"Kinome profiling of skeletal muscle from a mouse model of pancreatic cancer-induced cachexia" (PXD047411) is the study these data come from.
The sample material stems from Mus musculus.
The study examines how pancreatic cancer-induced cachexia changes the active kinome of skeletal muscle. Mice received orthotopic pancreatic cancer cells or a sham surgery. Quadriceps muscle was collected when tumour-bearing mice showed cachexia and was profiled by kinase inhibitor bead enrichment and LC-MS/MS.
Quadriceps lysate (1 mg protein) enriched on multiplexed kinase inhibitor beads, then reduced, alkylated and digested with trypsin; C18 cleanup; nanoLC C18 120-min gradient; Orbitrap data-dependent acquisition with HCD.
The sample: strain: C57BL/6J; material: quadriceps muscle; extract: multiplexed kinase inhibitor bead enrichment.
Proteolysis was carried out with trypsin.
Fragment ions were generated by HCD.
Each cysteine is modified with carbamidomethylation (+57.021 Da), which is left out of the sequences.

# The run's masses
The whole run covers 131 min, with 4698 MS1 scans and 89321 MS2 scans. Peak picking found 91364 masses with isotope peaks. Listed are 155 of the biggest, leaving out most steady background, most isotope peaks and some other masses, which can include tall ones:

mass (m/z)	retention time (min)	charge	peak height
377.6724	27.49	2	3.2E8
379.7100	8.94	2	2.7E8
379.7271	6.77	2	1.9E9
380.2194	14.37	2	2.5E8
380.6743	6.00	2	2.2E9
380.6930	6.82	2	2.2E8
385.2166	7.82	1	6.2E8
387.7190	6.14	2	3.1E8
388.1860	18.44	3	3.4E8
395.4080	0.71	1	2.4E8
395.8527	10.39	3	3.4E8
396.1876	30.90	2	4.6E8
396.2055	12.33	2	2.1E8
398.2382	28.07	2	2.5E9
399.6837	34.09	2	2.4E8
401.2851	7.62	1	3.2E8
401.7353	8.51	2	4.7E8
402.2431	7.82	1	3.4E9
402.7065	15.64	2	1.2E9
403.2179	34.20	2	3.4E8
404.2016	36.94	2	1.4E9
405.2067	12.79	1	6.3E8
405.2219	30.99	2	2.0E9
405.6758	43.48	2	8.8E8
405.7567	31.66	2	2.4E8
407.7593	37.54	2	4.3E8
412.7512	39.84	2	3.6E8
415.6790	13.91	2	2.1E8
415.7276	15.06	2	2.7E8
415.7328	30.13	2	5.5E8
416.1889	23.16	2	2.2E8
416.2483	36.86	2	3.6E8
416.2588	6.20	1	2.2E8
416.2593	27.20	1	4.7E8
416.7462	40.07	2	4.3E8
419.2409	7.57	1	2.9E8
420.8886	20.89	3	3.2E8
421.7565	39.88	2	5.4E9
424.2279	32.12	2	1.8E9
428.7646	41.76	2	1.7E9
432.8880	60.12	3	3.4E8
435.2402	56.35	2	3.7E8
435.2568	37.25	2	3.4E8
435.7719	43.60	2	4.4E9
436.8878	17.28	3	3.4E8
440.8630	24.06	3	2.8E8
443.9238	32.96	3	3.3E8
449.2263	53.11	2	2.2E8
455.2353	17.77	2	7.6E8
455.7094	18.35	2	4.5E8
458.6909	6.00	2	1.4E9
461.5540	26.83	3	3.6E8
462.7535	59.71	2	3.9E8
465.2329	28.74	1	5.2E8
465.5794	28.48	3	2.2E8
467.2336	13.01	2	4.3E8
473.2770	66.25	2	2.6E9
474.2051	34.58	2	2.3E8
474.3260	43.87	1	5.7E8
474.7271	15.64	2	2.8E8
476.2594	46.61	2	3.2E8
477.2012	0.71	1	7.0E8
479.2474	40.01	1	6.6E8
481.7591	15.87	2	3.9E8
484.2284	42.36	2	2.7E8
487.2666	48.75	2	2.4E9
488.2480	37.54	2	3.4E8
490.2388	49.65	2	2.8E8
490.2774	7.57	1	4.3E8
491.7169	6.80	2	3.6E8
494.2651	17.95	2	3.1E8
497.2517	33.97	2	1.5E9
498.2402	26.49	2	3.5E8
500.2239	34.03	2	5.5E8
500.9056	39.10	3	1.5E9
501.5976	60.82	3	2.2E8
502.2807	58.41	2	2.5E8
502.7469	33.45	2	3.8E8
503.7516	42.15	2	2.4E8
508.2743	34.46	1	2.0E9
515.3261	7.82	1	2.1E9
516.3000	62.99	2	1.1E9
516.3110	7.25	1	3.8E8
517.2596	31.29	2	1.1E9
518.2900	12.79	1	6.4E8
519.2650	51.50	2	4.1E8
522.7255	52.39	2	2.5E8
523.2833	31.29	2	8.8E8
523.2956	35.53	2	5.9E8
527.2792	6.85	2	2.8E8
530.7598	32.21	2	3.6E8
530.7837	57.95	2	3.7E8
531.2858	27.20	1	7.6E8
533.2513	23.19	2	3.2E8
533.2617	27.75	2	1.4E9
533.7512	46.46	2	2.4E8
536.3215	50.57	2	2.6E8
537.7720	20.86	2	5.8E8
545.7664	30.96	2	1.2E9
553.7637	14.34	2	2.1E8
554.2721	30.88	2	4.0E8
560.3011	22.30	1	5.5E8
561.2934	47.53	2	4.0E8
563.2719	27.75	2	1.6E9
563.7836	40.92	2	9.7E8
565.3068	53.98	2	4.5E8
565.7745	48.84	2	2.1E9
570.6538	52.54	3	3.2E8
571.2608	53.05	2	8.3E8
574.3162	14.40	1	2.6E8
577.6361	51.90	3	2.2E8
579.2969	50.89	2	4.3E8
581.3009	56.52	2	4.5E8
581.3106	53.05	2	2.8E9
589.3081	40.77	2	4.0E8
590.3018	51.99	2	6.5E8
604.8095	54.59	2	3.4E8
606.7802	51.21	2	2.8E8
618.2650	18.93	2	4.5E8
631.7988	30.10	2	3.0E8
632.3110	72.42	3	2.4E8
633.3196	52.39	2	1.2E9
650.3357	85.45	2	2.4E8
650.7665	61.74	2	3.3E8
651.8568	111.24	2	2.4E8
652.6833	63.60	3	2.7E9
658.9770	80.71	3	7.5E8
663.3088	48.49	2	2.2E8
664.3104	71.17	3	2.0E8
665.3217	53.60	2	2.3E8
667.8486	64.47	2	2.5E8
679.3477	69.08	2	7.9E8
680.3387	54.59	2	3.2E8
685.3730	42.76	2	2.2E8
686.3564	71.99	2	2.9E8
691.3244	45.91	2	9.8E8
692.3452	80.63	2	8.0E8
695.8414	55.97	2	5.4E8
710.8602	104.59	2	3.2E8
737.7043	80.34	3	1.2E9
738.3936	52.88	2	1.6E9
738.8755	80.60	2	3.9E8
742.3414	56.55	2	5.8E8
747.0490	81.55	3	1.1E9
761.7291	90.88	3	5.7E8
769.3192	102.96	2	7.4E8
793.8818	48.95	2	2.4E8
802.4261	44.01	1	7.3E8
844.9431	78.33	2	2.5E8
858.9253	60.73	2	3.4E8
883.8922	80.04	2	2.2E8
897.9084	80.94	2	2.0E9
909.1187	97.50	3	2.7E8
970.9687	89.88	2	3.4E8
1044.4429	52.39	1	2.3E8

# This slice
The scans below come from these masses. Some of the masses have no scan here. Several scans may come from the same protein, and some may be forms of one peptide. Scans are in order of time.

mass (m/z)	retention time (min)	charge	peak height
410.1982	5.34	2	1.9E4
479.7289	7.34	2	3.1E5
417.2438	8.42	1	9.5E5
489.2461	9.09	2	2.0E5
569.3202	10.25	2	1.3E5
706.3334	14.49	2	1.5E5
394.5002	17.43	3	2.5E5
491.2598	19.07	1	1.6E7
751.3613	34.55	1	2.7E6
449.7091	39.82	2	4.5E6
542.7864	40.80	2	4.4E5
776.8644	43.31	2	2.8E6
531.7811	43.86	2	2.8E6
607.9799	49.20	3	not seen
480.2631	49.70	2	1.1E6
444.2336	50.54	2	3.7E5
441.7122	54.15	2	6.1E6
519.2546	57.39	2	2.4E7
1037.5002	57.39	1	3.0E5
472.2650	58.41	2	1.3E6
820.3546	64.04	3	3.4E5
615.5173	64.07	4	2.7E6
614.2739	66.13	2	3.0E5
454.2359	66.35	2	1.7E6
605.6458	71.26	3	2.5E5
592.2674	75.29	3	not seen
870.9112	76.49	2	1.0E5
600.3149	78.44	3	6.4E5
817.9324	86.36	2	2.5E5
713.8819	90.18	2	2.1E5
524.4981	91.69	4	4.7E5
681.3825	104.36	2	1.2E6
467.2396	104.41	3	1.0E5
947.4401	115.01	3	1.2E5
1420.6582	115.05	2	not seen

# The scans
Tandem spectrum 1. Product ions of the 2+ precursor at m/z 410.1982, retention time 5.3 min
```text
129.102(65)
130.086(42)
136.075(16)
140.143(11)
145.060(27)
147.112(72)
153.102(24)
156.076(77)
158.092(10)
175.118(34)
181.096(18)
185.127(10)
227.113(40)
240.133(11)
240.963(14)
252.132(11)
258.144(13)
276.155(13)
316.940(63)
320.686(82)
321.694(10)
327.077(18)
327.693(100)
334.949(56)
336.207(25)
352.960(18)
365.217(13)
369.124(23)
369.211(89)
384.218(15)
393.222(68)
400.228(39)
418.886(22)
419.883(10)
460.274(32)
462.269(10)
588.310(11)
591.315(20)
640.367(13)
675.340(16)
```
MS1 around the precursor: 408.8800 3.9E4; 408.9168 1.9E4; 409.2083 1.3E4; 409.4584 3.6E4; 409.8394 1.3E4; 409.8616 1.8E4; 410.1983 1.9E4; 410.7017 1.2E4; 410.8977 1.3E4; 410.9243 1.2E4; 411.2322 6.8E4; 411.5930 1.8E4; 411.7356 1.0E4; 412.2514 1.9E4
Explained peaks: y3 = 400.228, y1 = 175.118, b2 = 145.060, y6 = 675.340, y5 = 588.310, y1-NH3 = 158.092
Peptide matches: {"SGSSTPQR": "90%"}

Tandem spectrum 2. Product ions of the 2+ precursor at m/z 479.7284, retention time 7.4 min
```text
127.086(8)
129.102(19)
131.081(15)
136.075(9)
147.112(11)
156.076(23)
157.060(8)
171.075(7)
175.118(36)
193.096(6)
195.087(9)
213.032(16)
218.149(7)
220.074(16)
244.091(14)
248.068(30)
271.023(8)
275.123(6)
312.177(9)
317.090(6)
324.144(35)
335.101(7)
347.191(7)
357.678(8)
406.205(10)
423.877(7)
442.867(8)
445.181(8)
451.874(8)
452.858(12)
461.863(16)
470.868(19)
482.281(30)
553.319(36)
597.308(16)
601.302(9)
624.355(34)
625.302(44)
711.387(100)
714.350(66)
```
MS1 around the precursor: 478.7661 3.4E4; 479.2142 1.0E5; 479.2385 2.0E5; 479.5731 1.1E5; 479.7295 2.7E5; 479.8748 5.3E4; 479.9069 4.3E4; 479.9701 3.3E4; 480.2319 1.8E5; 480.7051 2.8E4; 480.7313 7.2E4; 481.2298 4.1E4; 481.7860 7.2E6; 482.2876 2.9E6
Explained peaks: y7 = 711.387, y5 = 553.319, y1 = 175.118, y6 = 624.355, y4 = 482.281, b2 = 248.068, a2 = 220.074, y2 = 312.177, y7-H2O^2+ = 347.191, b3 = 335.101, b3-H2O = 317.090
Peptide matches: {"SCSAAGLHR": "99%"}

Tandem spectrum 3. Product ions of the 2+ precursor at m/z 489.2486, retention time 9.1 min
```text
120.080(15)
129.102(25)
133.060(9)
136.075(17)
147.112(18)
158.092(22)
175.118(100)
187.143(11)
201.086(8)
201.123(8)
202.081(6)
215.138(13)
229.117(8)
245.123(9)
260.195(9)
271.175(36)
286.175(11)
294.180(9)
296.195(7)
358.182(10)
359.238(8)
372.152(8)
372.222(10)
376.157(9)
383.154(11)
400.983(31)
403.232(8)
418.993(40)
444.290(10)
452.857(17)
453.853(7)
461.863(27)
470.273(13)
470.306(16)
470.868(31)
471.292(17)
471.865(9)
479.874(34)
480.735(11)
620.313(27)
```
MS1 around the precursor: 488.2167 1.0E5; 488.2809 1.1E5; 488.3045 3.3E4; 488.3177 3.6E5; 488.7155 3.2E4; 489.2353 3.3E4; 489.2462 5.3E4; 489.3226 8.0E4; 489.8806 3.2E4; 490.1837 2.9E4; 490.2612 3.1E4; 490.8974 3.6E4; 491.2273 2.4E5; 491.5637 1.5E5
Explained peaks: y1 = 175.118, y5 = 620.313, y1-NH3 = 158.092, immonium F = 120.080, parent-NH3^2+ = 480.735, b3 = 358.182, b2 = 202.081
Peptide matches: {"SNRPSFNR": "30%", "anything else": "70%"}

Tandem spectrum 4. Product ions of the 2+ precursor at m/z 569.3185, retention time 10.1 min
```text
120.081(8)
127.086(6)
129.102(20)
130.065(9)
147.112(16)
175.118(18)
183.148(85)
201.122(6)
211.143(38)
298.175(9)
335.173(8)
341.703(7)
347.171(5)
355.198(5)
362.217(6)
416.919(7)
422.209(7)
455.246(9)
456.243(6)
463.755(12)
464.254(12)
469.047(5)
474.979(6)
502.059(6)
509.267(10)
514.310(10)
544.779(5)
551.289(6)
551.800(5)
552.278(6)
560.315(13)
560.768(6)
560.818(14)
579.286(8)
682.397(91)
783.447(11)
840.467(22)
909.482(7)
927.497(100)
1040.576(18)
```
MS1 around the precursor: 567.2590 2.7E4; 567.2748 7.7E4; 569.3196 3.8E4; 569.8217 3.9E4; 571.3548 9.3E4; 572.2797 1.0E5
Explained peaks: y9 = 927.497, y6 = 682.397, a2 = 183.148, b2 = 211.143, y8 = 840.467, y1 = 175.118, y10 = 1040.576, parent-H2O^2+ 13C = 560.818, parent-H2O^2+ = 560.315, y9^2+ = 464.254, y7 = 783.447, y4 = 514.310, b3 = 298.175, y9-H2O^2+ = 455.246, y9-H2O = 909.482, y6^2+ = 341.703, b5 = 456.243, LS internal = 201.122, b4 = 355.198
Peptide matches: {"PLSGTPAPNKR": "99%"}

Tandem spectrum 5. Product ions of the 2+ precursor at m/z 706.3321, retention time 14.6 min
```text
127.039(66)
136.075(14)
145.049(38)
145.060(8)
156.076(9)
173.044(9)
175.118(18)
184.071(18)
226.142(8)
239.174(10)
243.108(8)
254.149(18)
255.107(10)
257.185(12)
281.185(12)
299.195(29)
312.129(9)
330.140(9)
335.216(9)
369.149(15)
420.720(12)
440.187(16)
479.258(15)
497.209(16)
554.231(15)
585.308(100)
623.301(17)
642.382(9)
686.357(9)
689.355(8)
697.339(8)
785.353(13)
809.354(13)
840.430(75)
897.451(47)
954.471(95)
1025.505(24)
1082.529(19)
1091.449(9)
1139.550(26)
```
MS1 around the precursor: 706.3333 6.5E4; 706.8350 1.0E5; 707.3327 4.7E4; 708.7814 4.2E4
Explained peaks: y6 = 585.308, y11 = 954.471, y9 = 840.430, y10 = 897.451, y14 = 1139.550, y12 = 1025.505, y13 = 1082.529, y1 = 175.118, b3-H2O = 184.071, b8-H2O = 497.209, b7-H2O = 440.187, b9-H2O = 554.231, b6-H2O = 369.149, b12-H2O = 809.354, y9^2+ = 420.720, b4-H2O = 255.107, b5 = 330.140, b5-H2O = 312.129, y7 = 686.357, b2 = 145.060, GAGG internal = 243.108
Peptide matches: {"GSGAGGAGGPGTPGGAQR": "99%"}

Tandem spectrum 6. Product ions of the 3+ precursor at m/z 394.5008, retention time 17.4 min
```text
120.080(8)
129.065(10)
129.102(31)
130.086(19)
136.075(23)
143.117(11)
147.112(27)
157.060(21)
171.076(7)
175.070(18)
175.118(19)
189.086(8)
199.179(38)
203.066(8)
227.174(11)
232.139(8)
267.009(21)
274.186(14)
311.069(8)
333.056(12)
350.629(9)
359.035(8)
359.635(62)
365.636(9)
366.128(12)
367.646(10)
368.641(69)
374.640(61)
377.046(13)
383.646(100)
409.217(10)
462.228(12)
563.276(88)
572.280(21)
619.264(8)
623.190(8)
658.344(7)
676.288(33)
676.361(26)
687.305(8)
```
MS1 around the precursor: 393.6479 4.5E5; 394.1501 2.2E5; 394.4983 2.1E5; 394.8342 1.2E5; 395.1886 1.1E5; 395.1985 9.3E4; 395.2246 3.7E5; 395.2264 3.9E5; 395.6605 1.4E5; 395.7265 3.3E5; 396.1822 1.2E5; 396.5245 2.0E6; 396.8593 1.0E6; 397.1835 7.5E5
Explained peaks: y1-H2O = 129.102, y1 = 147.112, y1-NH3 = 130.086, a2 = 175.070, b2 = 203.066, immonium F = 120.080, b6 = 623.190
Peptide matches: {"SDSSMDHFQK": "40%", "anything else": "60%"}

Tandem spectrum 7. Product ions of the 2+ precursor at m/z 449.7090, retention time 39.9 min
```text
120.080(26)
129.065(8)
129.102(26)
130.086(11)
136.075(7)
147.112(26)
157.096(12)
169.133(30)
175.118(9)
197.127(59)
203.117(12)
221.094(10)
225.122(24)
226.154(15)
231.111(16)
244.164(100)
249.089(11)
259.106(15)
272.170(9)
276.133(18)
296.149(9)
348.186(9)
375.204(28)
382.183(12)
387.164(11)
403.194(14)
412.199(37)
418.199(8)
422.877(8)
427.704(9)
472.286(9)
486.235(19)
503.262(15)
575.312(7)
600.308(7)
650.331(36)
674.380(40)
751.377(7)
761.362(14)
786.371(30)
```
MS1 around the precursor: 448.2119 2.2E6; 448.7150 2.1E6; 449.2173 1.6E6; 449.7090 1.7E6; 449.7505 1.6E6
Explained peaks: y2 = 244.164, y5 = 650.331, y3 = 375.204, immonium F = 120.080, y1 = 147.112, y1-H2O = 129.102, y4-NH3 = 486.235, y2-H2O = 226.154, y4 = 503.262, b2 = 249.089, y1-NH3 = 130.086, a2 = 221.094, y6 = 751.377
Peptide matches: {"M[Oxidation]TFQMPK": "99%"}

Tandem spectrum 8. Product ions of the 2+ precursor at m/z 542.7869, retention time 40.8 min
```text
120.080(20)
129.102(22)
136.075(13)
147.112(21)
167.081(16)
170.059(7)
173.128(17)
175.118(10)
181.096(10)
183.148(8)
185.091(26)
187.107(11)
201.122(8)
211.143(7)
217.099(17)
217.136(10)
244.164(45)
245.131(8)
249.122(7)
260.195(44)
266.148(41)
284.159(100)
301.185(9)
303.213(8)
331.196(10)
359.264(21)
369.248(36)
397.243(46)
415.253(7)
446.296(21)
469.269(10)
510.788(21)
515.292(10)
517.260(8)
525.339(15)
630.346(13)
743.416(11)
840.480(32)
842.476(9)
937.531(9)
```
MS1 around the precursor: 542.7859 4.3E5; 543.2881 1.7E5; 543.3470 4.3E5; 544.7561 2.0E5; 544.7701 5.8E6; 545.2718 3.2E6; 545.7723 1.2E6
Explained peaks: y2 = 244.164, y8 = 840.480, y1-H2O = 129.102, y1 = 147.112, parent-CH4SO^2+ = 510.788, a2 = 217.099, y6 = 630.346, y9^2+ = 469.269, y3 = 331.196, b2-CH4SO = 181.096, y9 = 937.531, y5 = 517.260
Peptide matches: {"M[Oxidation]PPLIADSPK": "99%"}

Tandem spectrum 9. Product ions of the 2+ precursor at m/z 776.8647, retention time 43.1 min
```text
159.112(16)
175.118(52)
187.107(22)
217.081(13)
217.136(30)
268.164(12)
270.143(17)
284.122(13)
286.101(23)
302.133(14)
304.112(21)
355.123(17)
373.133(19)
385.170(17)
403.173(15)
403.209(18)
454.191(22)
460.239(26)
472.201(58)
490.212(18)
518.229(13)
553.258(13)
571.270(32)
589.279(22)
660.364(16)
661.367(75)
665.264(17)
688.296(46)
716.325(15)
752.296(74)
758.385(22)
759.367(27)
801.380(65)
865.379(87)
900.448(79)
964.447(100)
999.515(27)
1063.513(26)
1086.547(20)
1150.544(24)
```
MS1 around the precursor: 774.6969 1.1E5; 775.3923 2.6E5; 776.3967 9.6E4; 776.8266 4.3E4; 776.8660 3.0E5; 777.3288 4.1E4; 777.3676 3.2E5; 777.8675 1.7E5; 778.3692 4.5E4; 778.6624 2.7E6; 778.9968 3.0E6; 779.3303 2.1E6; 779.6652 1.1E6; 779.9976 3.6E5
Explained peaks: y9 = 964.447, y1 = 175.118, y10 = 1063.513, b5 = 589.279, SDV internal = 302.133, SDV-H2O internal = 284.122
Peptide matches: {"RMSDVCSSPSAISR": "60%", "anything else": "40%"}

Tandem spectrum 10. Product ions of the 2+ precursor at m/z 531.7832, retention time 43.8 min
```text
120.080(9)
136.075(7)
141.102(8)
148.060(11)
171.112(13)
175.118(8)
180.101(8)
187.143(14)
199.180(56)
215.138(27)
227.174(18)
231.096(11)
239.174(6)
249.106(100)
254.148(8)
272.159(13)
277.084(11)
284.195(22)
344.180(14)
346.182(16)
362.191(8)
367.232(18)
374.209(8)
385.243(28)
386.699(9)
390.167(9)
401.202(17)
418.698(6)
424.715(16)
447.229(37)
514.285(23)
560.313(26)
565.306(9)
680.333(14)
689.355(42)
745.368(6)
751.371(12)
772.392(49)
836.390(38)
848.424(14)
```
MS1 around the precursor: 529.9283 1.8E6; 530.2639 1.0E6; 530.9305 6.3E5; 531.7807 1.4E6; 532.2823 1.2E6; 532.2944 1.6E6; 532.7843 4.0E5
Explained peaks: a2 = 199.180, y8-CH4SO = 772.392, y7 = 689.355, y8 = 836.390, y5 = 447.229, y6 = 560.313, b2 = 227.174, ELTG internal = 401.202, y4 = 346.182, ELT internal = 344.180, LTG internal = 272.159, y8-CH4SO^2+ = 386.699, IM[Oxidation]E internal = 390.167, y1 = 175.118, b3 = 374.209, LTG-H2O internal = 254.148, y8^2+ = 418.698
Peptide matches: {"LIM[Oxidation]ELTGGGR": "99%"}

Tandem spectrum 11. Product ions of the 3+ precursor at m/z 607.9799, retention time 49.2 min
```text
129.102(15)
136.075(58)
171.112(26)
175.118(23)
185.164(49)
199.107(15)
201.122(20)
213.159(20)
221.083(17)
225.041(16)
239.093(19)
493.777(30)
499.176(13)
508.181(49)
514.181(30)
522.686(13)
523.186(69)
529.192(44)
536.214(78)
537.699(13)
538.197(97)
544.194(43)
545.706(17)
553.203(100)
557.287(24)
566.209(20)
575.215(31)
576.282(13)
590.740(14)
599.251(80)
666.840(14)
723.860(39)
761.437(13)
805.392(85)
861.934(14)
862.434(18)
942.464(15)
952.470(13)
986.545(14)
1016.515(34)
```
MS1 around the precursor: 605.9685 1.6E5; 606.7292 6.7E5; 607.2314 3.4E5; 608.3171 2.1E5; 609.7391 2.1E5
Explained peaks: y13^2+ = 805.392, immonium Y = 136.075, a2 = 185.164, y12^2+ = 723.860, y1 = 175.118, b2 = 213.159, y14^2+ 13C = 862.434, y11^2+ = 666.840, y14^2+ = 861.934
Peptide matches: {"VLYNQNLSNRPSFNR": "90%"}

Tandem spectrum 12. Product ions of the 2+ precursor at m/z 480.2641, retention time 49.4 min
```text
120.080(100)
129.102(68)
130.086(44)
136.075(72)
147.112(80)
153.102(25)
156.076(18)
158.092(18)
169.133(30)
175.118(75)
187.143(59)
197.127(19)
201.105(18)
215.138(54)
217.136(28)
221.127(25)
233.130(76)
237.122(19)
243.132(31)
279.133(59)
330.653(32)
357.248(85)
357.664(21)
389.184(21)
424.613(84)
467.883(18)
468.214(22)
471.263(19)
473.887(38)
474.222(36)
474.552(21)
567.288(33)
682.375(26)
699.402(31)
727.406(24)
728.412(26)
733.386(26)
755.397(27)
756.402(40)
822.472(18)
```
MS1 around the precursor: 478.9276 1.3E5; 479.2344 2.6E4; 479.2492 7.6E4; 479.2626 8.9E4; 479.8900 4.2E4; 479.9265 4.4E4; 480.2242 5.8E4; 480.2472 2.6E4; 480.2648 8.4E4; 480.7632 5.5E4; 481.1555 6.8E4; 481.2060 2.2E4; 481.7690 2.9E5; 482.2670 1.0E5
Explained peaks: y3 = 357.248, y1 = 147.112, a2 = 233.130, y1-H2O = 129.102, y1-NH3 = 130.086, y6 = 699.402, y6-NH3 = 682.375, b3 = 389.184, b2-CH4SO = 197.127, parent-H2O^2+ = 471.263
Peptide matches: {"M[Oxidation]LQVDPLK": "99%"}

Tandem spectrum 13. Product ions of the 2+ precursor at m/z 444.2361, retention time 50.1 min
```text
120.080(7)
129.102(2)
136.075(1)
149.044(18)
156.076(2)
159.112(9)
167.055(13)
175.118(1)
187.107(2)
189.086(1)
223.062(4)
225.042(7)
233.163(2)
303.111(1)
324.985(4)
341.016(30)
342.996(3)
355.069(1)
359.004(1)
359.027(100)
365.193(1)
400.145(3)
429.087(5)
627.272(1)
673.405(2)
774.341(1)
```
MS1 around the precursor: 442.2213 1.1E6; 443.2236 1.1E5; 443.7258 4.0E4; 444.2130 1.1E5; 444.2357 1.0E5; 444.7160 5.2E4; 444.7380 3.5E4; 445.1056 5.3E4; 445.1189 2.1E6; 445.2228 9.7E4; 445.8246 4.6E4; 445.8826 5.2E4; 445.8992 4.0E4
Explained peaks: a2 = 159.112, b2 = 187.107, y1 = 156.076, y2 = 303.111
Peptide matches: {"SVATLLM[Oxidation]H": "30%", "anything else": "70%"}

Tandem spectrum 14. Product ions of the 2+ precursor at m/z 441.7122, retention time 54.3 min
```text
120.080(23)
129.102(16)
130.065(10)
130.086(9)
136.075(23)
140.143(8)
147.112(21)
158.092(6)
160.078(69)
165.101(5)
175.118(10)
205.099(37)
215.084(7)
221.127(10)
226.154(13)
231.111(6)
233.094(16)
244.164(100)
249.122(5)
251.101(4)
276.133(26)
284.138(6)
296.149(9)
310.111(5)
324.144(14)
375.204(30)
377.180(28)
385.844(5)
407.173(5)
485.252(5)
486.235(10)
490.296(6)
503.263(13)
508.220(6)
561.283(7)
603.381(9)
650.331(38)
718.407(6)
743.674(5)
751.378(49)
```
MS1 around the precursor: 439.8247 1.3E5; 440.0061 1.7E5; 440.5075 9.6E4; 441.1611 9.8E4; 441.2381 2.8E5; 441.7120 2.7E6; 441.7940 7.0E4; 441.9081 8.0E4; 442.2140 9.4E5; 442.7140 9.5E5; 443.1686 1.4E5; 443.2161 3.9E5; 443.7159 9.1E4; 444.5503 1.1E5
Against scan 7, this peptide measures about 15.99 Da lighter. Recurring here: scan 7's y1, y2, y3, y4, y5 and y6. Shifted by that mass: scan 7's b2 to 233.094.
Explained peaks: y2 = 244.164, y6 = 751.378, y5 = 650.331, a2 = 205.099, y3 = 375.204, TFQ internal = 377.180, FQ internal = 276.133, immonium F = 120.080, y1 = 147.112, y1-H2O = 129.102, b2 = 233.094, y4 = 503.263, y2-H2O = 226.154, y4-NH3 = 486.235, TF-CO internal = 221.127, y1-NH3 = 130.086, b2-H2O = 215.084, b4 = 508.220, TF-H2O internal = 231.111, TF internal = 249.122, FQM internal = 407.173, y4-H2O = 485.252
Peptide matches: {"MTFQMPK": "99%"}

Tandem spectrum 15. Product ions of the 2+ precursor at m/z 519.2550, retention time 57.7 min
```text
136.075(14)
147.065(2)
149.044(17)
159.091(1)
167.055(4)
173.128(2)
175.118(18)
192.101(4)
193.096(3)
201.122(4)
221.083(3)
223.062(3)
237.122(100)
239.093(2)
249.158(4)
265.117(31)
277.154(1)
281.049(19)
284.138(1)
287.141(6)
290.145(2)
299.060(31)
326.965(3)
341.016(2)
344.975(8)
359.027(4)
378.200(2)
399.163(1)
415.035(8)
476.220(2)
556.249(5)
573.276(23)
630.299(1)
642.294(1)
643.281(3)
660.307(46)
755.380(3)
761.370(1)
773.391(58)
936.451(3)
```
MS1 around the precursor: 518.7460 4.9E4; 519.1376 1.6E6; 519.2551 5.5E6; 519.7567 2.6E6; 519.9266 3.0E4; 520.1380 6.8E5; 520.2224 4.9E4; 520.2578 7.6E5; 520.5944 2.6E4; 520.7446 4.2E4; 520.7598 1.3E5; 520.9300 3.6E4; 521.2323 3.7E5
Explained peaks: a2 = 237.122, y6 = 773.391, y5 = 660.307, b2 = 265.117, y4 = 573.276, y1 = 175.118, immonium Y = 136.075, y4^2+ = 287.141, y4-NH3 = 556.249, YI-CO internal = 249.158, IS internal = 201.122, y7 = 936.451, y6-H2O = 755.380, y5-NH3 = 643.281, y3 = 476.220, b3 = 378.200, IS-CO internal = 173.128, y2 = 290.145, YI internal = 277.154, PW internal = 284.138, y5-H2O = 642.294, PWD internal = 399.163, immonium W = 159.091
Peptide matches: {"TYISPWDR": "99%"}

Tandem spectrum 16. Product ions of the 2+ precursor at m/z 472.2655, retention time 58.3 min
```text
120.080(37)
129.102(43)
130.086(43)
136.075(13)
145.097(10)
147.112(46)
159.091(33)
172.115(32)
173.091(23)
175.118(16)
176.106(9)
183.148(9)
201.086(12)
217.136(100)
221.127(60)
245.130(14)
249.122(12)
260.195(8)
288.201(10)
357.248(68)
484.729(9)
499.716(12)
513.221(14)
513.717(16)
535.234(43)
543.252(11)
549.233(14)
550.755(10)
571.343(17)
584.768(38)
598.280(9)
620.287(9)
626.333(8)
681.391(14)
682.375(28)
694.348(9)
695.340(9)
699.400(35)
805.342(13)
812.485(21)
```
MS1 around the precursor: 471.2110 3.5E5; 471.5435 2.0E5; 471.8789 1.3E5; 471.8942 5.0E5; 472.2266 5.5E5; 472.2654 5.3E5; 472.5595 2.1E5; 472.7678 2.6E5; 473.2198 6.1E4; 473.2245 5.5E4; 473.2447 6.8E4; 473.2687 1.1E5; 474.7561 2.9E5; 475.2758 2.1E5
Against scan 12, this peptide measures about 16.00 Da lighter. Shared peaks include scan 12's y1, y3 and y6.
Explained peaks: a2 = 217.136, y3 = 357.248, y1 = 147.112, y1-H2O = 129.102, y1-NH3 = 130.086, y6 = 699.400, y6-NH3 = 682.375, y7 = 812.485, y5 = 571.343, y6-H2O = 681.391, b2 = 245.130, y2 = 260.195
Peptide matches: {"MLQVDPLK": "99%"}

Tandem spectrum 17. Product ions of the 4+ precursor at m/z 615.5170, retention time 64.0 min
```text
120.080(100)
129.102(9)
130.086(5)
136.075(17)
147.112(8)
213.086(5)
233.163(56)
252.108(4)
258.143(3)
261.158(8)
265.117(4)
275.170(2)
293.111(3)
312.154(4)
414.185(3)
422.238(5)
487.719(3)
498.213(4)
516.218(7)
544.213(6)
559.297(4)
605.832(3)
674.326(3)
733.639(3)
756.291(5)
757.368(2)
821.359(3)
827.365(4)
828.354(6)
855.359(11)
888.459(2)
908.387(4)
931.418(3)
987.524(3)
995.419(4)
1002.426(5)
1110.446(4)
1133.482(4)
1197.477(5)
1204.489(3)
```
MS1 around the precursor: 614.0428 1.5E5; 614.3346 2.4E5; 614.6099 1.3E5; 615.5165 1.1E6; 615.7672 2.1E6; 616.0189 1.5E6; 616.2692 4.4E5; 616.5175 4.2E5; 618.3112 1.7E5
Explained peaks: immonium F = 120.080, a2 = 233.163, immonium Y = 136.075, y1-H2O = 129.102, y1 = 147.112, b2 = 261.158, y14^2+ = 828.354, YENH internal = 544.213, PD internal = 213.086, y1-NH3 = 130.086, y10 = 1197.477, y3 = 422.238, y8 = 995.419, y4 = 559.297, YE-CO internal = 265.117, NH internal = 252.108, y7 = 908.387, y9 = 1110.446, y10-CH4SO = 1133.482, PDV internal = 312.154, y8^2+ = 498.213, YE internal = 293.111, y5 = 674.326, y2-NH3 = 258.143, y18^3+ = 733.639, y6 = 821.359, y8-CH4SO = 931.418, y2 = 275.170
Peptide matches: {"FIYENHPDVFSDSSM[Oxidation]DHFQK": "99%"}

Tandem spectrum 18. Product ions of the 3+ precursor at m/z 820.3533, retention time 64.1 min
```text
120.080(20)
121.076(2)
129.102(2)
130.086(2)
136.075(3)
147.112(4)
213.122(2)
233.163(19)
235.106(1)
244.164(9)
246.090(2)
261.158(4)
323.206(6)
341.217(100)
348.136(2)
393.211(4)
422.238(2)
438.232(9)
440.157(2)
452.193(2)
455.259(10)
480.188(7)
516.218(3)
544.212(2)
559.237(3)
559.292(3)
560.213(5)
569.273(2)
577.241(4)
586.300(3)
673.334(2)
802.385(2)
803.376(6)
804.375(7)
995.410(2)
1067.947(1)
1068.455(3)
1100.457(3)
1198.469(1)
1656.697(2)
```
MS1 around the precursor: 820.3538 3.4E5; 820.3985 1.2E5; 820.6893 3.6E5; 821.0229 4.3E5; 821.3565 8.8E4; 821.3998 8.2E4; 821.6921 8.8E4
Same neutral mass as scan 17, in a different charge state and at about the same time. The peaks in common include that scan's b2, y1, y3, y4 and y8.
Explained peaks: immonium F = 120.080, a2 = 233.163, b6 = 804.375, y1 = 147.112, b2 = 261.158, immonium Y = 136.075, y4 = 559.292, YENH internal = 544.212, y1-H2O = 129.102, y3 = 422.238, y1-NH3 = 130.086, y8 = 995.410
Peptide matches: {"FIYENHPDVFSDSSM[Oxidation]DHFQK": "90%"}

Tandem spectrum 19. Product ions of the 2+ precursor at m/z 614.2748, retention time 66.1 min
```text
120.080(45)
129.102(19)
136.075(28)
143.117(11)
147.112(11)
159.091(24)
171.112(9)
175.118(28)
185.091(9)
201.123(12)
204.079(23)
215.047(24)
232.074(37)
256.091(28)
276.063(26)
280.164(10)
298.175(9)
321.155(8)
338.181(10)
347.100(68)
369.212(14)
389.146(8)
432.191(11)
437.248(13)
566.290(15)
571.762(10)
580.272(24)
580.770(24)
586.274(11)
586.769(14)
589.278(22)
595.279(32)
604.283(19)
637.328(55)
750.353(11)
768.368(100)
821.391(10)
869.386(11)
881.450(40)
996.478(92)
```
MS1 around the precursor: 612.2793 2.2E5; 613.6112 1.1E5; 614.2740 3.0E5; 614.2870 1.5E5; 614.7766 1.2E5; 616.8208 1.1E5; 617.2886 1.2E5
Explained peaks: y6 = 768.368, y8 = 996.478, b3 = 347.100, y5 = 637.328, y7 = 881.450, b2 = 232.074, immonium Y = 136.075, y1 = 175.118, CD internal = 276.063, a2 = 204.079, y4 = 566.290, y3 = 437.248, y6-H2O = 750.353, y2 = 338.181, CDI internal = 389.146, y2-NH3 = 321.155
Peptide matches: {"ACDIMAEVYR": "99%"}

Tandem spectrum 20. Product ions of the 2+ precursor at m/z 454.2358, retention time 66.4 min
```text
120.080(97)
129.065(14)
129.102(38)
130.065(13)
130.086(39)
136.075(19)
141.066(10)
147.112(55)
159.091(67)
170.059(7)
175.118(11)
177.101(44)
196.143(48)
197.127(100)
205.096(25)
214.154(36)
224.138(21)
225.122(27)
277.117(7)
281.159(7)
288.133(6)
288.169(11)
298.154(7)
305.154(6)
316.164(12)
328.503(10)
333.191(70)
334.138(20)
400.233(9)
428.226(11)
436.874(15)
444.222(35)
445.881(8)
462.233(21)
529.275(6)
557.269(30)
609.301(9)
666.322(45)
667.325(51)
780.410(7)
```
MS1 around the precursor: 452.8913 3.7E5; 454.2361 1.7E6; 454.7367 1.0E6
Explained peaks: immonium F = 120.080, y2 = 333.191, immonium W = 159.091, y1 = 147.112, y5 = 666.322, GF-CO internal = 177.101, y1-NH3 = 130.086, y1-H2O = 129.102, a2 = 214.154, y3-H2O = 444.222, b5-H2O = 557.269, b2-NH3 = 225.122, GF internal = 205.096, y3 = 462.233, b2-H2O = 224.138, GFE internal = 334.138, y2-NH3 = 316.164, b4-H2O = 428.226, y4 = 609.301, FE internal = 277.117, b3-H2O = 281.159, y4^2+ = 305.154
Peptide matches: {"QLGFEWK": "99%"}

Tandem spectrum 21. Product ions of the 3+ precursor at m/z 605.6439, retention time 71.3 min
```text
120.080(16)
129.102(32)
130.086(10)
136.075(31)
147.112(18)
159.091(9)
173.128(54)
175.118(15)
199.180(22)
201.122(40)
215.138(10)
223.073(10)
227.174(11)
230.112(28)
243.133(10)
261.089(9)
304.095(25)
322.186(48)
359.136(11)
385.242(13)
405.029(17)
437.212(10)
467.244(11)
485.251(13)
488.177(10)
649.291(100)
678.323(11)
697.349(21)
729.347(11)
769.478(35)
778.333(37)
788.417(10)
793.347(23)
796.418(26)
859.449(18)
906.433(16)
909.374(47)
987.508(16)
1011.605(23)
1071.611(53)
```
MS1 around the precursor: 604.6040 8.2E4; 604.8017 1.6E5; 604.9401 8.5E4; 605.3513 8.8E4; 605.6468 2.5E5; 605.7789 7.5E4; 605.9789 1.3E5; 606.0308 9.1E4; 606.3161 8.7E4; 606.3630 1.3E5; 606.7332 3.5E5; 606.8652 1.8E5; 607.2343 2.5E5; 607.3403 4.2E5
Explained peaks: a2 = 201.122, y1-H2O = 129.102, b7 = 796.418, y7 = 793.347, b6 = 697.349, y1 = 147.112, y8 = 906.433, y7-CH4SO = 729.347, y6 = 678.323, y1-NH3 = 130.086
Peptide matches: {"DLKPENVLLDAQM[Oxidation]NAK": "90%"}

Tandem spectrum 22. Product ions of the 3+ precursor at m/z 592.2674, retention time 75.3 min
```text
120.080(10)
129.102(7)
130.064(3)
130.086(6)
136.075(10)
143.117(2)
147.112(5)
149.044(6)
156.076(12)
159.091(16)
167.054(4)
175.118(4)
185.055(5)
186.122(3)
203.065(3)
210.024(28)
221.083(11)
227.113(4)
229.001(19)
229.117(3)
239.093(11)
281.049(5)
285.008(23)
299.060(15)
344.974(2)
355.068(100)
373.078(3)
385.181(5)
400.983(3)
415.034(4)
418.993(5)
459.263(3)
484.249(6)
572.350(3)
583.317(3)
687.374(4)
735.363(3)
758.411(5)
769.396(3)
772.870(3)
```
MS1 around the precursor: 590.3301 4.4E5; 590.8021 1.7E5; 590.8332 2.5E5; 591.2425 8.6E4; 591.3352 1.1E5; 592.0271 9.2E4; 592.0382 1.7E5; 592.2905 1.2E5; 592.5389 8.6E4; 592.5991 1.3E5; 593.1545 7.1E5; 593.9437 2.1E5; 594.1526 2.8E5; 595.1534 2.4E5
Explained peaks: none made
Peptide matches: unidentified

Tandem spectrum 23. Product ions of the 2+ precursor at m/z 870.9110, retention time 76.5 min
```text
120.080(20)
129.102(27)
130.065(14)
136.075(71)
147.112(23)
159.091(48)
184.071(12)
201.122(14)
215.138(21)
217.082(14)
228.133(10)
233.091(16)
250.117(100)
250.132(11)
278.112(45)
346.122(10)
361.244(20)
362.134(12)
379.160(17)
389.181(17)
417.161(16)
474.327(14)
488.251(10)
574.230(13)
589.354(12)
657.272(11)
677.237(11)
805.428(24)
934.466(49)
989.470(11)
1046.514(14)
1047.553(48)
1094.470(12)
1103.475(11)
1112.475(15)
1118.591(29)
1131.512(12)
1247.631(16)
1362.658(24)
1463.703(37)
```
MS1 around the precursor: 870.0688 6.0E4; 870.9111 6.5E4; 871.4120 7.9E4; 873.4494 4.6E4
Explained peaks: none made
Peptide matches: unidentified

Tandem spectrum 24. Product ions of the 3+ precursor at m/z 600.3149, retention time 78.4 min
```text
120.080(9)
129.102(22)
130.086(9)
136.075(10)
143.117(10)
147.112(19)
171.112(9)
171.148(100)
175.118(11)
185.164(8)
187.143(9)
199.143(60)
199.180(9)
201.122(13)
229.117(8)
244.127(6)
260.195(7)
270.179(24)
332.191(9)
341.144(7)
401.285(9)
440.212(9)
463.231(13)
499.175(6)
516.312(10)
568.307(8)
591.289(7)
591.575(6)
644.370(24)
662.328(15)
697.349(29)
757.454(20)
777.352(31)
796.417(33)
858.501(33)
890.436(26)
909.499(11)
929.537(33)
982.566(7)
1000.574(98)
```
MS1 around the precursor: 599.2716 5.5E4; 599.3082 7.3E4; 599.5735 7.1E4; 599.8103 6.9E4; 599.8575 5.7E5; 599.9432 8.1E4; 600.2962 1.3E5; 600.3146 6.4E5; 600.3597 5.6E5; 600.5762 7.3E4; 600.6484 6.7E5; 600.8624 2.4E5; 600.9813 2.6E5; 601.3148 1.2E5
Against scan 21, the neutral mass is about 15.99 Da lighter. Recurring here: scan 21's b6, b7 and y1. Shifted by that mass: that scan's y6 to 662.328, y7 to 777.352, y8 to 890.436.
Explained peaks: b7 = 796.417, y7 = 777.352, b6 = 697.349, y8 = 890.436, y1-H2O = 129.102, y1 = 147.112, y6 = 662.328, y4 = 463.231, a2 = 201.122, b8 = 909.499, y1-NH3 = 130.086, y3 = 332.191, PENV internal = 440.212, b2 = 229.117, y5 = 591.289, PEN internal = 341.144
Peptide matches: {"DLKPENVLLDAQMNAK": "99%"}

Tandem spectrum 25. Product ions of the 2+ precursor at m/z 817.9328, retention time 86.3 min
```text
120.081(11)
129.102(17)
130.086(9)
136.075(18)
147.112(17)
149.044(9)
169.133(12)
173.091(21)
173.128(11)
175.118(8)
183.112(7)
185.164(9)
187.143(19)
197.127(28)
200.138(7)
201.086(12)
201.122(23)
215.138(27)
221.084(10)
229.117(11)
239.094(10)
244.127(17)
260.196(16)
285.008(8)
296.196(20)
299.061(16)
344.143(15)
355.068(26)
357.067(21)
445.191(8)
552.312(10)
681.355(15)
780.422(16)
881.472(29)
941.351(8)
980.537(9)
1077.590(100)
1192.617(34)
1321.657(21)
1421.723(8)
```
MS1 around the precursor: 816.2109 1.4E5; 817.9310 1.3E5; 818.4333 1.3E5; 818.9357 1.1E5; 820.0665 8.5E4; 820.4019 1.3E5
Explained peaks: y9 = 1077.590, y10 = 1192.617, y7 = 881.472, b2-H2O = 197.127, b2 = 215.138, TV internal = 201.122, y11 = 1321.657, b3-H2O = 296.196, a2 = 187.143, immonium Y = 136.075, y6 = 780.422, y5 = 681.355, VED internal = 344.143, TV-CO internal = 173.128, VE internal = 229.117, y4 = 552.312, y8 = 980.537, y1 = 175.118, TVED internal = 445.191, TV-H2O internal = 183.112
Peptide matches: {"LTVEDPVTVEYITR": "99%"}

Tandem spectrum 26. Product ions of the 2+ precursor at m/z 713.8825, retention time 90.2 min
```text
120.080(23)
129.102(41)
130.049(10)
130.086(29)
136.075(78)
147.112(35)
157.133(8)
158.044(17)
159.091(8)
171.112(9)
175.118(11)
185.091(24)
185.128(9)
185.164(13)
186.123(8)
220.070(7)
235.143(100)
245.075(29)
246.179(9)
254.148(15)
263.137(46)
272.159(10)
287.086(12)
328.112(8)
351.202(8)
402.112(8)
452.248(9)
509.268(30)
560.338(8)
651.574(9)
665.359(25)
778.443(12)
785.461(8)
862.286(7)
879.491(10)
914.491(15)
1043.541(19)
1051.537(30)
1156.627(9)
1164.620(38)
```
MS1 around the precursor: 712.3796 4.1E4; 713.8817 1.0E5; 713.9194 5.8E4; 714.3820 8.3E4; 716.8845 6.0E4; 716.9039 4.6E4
Explained peaks: a2 = 235.143, immonium Y = 136.075, b2 = 263.137, y1-H2O = 129.102, y12 = 1164.620, y1 = 147.112, y11 = 1051.537, y5 = 509.268, y1-NH3 = 130.086, y7 = 665.359, immonium F = 120.080, TLG-H2O internal = 254.148, y8 = 778.443, TLG internal = 272.159, y9 = 879.491, y4 = 452.248, LG internal = 171.112, y3 = 351.202, y2-H2O = 186.123
Peptide matches: {"YVLGDTLGVGTFGK": "99%"}

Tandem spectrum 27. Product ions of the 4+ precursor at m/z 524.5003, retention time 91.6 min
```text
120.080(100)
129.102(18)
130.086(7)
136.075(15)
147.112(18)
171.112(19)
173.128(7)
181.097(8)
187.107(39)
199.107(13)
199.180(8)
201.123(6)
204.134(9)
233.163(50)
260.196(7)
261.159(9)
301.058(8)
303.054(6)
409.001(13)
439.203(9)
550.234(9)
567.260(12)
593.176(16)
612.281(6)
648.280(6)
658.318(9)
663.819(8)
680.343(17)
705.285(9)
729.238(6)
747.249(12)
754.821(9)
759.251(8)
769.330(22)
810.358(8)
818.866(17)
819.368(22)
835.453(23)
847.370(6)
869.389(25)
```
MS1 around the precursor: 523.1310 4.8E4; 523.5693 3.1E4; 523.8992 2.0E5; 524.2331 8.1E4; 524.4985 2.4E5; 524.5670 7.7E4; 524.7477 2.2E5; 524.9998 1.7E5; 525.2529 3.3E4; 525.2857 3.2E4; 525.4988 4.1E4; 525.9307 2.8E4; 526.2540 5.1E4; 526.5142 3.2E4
Explained peaks: immonium F = 120.080, a2 = 233.163, y2-NH3 = 187.107, y17^2+ = 869.389, y15^2+ = 769.330, y16^2+ 13C = 819.368, PT-CO internal = 171.112, y1 = 147.112, y1-H2O = 129.102, y16^2+ = 818.866, immonium Y = 136.075, PT internal = 199.107, y2 = 204.134, b2 = 261.159, y6 = 658.318, PT-H2O internal = 181.097, y16-NH3^2+ = 810.358, y1-NH3 = 130.086, TV-CO internal = 173.128, y12^2+ = 648.280, TV internal = 201.123
Peptide matches: {"FLPTVGGQLETAGQGFSYGK and a potassium ion in place of a proton (+37.956 Da), position not fixed by the fragments": "40%", "anything else": "60%"}

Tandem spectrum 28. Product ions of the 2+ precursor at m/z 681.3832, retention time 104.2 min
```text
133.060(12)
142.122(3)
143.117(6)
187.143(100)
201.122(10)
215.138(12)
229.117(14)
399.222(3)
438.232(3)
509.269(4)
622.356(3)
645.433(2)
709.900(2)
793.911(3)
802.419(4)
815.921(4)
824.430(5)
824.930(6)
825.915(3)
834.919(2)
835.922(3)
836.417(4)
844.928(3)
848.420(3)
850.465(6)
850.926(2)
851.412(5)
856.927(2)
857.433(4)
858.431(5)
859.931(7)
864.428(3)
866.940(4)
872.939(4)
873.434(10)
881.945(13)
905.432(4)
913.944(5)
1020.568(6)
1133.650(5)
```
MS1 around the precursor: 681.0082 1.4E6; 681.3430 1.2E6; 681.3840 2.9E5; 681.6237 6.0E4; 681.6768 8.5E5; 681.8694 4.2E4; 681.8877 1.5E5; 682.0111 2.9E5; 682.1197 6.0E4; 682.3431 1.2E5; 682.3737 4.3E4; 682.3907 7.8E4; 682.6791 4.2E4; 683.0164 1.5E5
Explained peaks: b2 = 229.117, a2 = 201.122, y10 = 1020.568, y8 = 850.465, y11 = 1133.650, y5 = 509.269, y4 = 438.232, b4 = 399.222, y6 = 622.356
Peptide matches: {"VELGIDLLAYGAK": "99%"}

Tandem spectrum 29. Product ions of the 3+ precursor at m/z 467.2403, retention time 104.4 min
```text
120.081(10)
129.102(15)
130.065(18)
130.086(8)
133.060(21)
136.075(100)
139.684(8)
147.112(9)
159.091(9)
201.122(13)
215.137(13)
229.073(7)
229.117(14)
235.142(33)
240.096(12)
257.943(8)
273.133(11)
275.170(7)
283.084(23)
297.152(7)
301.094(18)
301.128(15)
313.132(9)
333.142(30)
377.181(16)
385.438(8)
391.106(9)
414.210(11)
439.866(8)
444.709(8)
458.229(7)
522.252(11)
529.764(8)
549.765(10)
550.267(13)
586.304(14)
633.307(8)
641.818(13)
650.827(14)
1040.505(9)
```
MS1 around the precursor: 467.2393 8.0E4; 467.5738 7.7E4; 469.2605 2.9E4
Explained peaks: immonium Y = 136.075, y1-H2O = 129.102, y11^2+ = 586.304, b2 = 229.117, y12^2+ = 650.827, a2 = 201.122, y12-H2O^2+ = 641.818, y10-H2O = 1040.505, y1 = 147.112, y8^2+ = 444.709, y10^2+ = 529.764, y1-NH3 = 130.086, y3 = 275.170
Peptide matches: {"VELGIDLLAYGAK + a calcium ion in place of two protons (+37.947 Da) (site open)": "90%"}

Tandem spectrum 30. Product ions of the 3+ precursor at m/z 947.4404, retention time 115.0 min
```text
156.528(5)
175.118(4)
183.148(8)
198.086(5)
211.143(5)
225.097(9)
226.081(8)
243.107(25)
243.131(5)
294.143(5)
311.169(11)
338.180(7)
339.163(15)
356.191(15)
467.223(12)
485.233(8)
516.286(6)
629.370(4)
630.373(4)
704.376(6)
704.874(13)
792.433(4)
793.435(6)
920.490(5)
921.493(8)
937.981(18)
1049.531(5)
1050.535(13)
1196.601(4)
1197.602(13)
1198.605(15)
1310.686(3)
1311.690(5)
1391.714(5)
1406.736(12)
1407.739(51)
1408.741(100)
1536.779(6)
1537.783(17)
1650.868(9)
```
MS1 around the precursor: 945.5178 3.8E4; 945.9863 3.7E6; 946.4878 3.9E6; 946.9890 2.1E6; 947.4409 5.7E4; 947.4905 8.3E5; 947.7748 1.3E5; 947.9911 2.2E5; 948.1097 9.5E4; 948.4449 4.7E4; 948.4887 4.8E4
Explained peaks: b3-H2O = 339.163, b2-H2O = 226.081
Peptide matches: {"QDLPSYLFPEDPSYDANVIDDEAVK": "60%", "anything else": "40%"}
Likely co-fragmented peptide: QNLEPLFEQYINNLR (2+, m/z 945.98): y1 = 175.118, b2 = 243.107, b3 = 356.191, b4 = 485.233, y4 = 516.286, y5 = 629.370, y6 = 792.433, y7 = 920.490, y8 = 1049.531, y9 = 1196.601, y11 = 1406.736

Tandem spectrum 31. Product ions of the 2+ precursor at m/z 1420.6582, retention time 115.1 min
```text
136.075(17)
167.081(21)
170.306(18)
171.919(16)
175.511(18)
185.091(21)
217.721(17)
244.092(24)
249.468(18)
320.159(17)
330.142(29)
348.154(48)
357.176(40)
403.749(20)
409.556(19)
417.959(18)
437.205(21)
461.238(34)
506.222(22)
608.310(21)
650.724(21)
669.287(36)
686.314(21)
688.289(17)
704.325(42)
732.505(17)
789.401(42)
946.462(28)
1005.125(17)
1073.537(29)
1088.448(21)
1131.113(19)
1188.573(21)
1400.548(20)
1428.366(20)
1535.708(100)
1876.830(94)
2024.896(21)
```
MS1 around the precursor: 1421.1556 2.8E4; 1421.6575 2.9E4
Explained peaks: y14 = 1535.708, y17 = 1876.830, PSY internal = 348.154, y7 = 789.401, b6 = 704.325, b3 = 357.176, LPSY internal = 461.238, y10 = 1073.537, PSY-H2O internal = 330.142, b8-H2O = 946.462, b2 = 244.092, y11 = 1188.573, b6-H2O = 686.314, b4-NH3 = 437.205, PS-H2O internal = 167.081, PS internal = 185.091, PSYLF internal = 608.310, immonium Y = 136.075
Peptide matches: {"QDLPSYLFPEDPSYDANVIDDEAVK": "90%"}

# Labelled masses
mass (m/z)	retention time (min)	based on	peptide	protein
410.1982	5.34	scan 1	SGSSTPQR	Prkaa2
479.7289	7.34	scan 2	SCSAAGLHR	Prkaa2
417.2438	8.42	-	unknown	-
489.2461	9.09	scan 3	SNRPSFNR (only a guess)	Myoz1, if the peptide is right
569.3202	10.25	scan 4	PLSGTPAPNKR	Myoz1
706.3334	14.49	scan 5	GSGAGGAGGPGTPGGAQR	Rasip1
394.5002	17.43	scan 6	SDSSMDHFQK (only a guess)	Myoz1, if the peptide is right
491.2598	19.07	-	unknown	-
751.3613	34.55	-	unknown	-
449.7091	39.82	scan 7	M[Oxidation]TFQMPK	Myoz1
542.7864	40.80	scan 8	M[Oxidation]PPLIADSPK	Prkaa2
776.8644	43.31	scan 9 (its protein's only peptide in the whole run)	RMSDVCSSPSAISR (uncertain)	Celf6, if the peptide is right (rests on one peptide)
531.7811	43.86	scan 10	LIM[Oxidation]ELTGGGR	Myoz1
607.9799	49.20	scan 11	VLYNQNLSNRPSFNR	Myoz1
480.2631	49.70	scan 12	M[Oxidation]LQVDPLK	Prkaa2
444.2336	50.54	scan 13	SVATLLM[Oxidation]H (only a guess)	Prkaa2, if the peptide is right
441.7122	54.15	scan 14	MTFQMPK	Myoz1
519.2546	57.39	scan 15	TYISPWDR	Myoz1
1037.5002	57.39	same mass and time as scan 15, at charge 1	TYISPWDR	Myoz1
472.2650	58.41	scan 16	MLQVDPLK	Prkaa2
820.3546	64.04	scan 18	FIYENHPDVFSDSSM[Oxidation]DHFQK	Myoz1
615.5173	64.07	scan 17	FIYENHPDVFSDSSM[Oxidation]DHFQK	Myoz1
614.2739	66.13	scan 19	ACDIMAEVYR	Prkaa2
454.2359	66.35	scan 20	QLGFEWK	Prkaa2
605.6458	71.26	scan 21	DLKPENVLLDAQM[Oxidation]NAK	Prkaa2
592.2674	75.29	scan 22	unknown	-
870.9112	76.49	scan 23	unknown	-
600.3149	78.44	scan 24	DLKPENVLLDAQMNAK	Prkaa2
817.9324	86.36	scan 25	LTVEDPVTVEYITR	Psma7 (or a close relative)
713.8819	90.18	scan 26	YVLGDTLGVGTFGK	Prkaa2
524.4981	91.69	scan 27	FLPTVGGQLETAGQGFSYGK + a potassium ion in place of a proton (+37.956 Da) (site open) (only a guess)	Myoz1, if the peptide is right
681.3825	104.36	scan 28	VELGIDLLAYGAK	Myoz1
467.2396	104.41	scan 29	VELGIDLLAYGAK + a calcium ion in place of two protons (+37.947 Da) (site open)	Myoz1
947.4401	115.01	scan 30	QDLPSYLFPEDPSYDANVIDDEAVK (uncertain)	Prkaa2, if the peptide is right
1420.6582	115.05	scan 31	QDLPSYLFPEDPSYDANVIDDEAVK	Prkaa2

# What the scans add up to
- Scans 1, 2, 8, 12, 16, 19, 20, 21, 24, 26 and 31: 9 peptides of 5'-AMP-activated protein kinase catalytic subunit alpha-2 (Prkaa2, Q8BRK8). These scans cover residues 16-29, 139-154, 248-255, 270-294, 370-379, 412-421, 425-431 and 481-497 of its 552 residues. Scans 13 and 30 may belong here too.
- Scans 4, 7, 10, 11, 14, 15, 17, 18, 28 and 29: 7 peptides of Myozenin-1 (Myoz1, Q9JK37). These scans cover residues 2-12, 18-27, 70-89, 180-187, 197-209, 235-241 and 253-267 of its 296 residues. Scans 3, 6 and 27 may belong here too.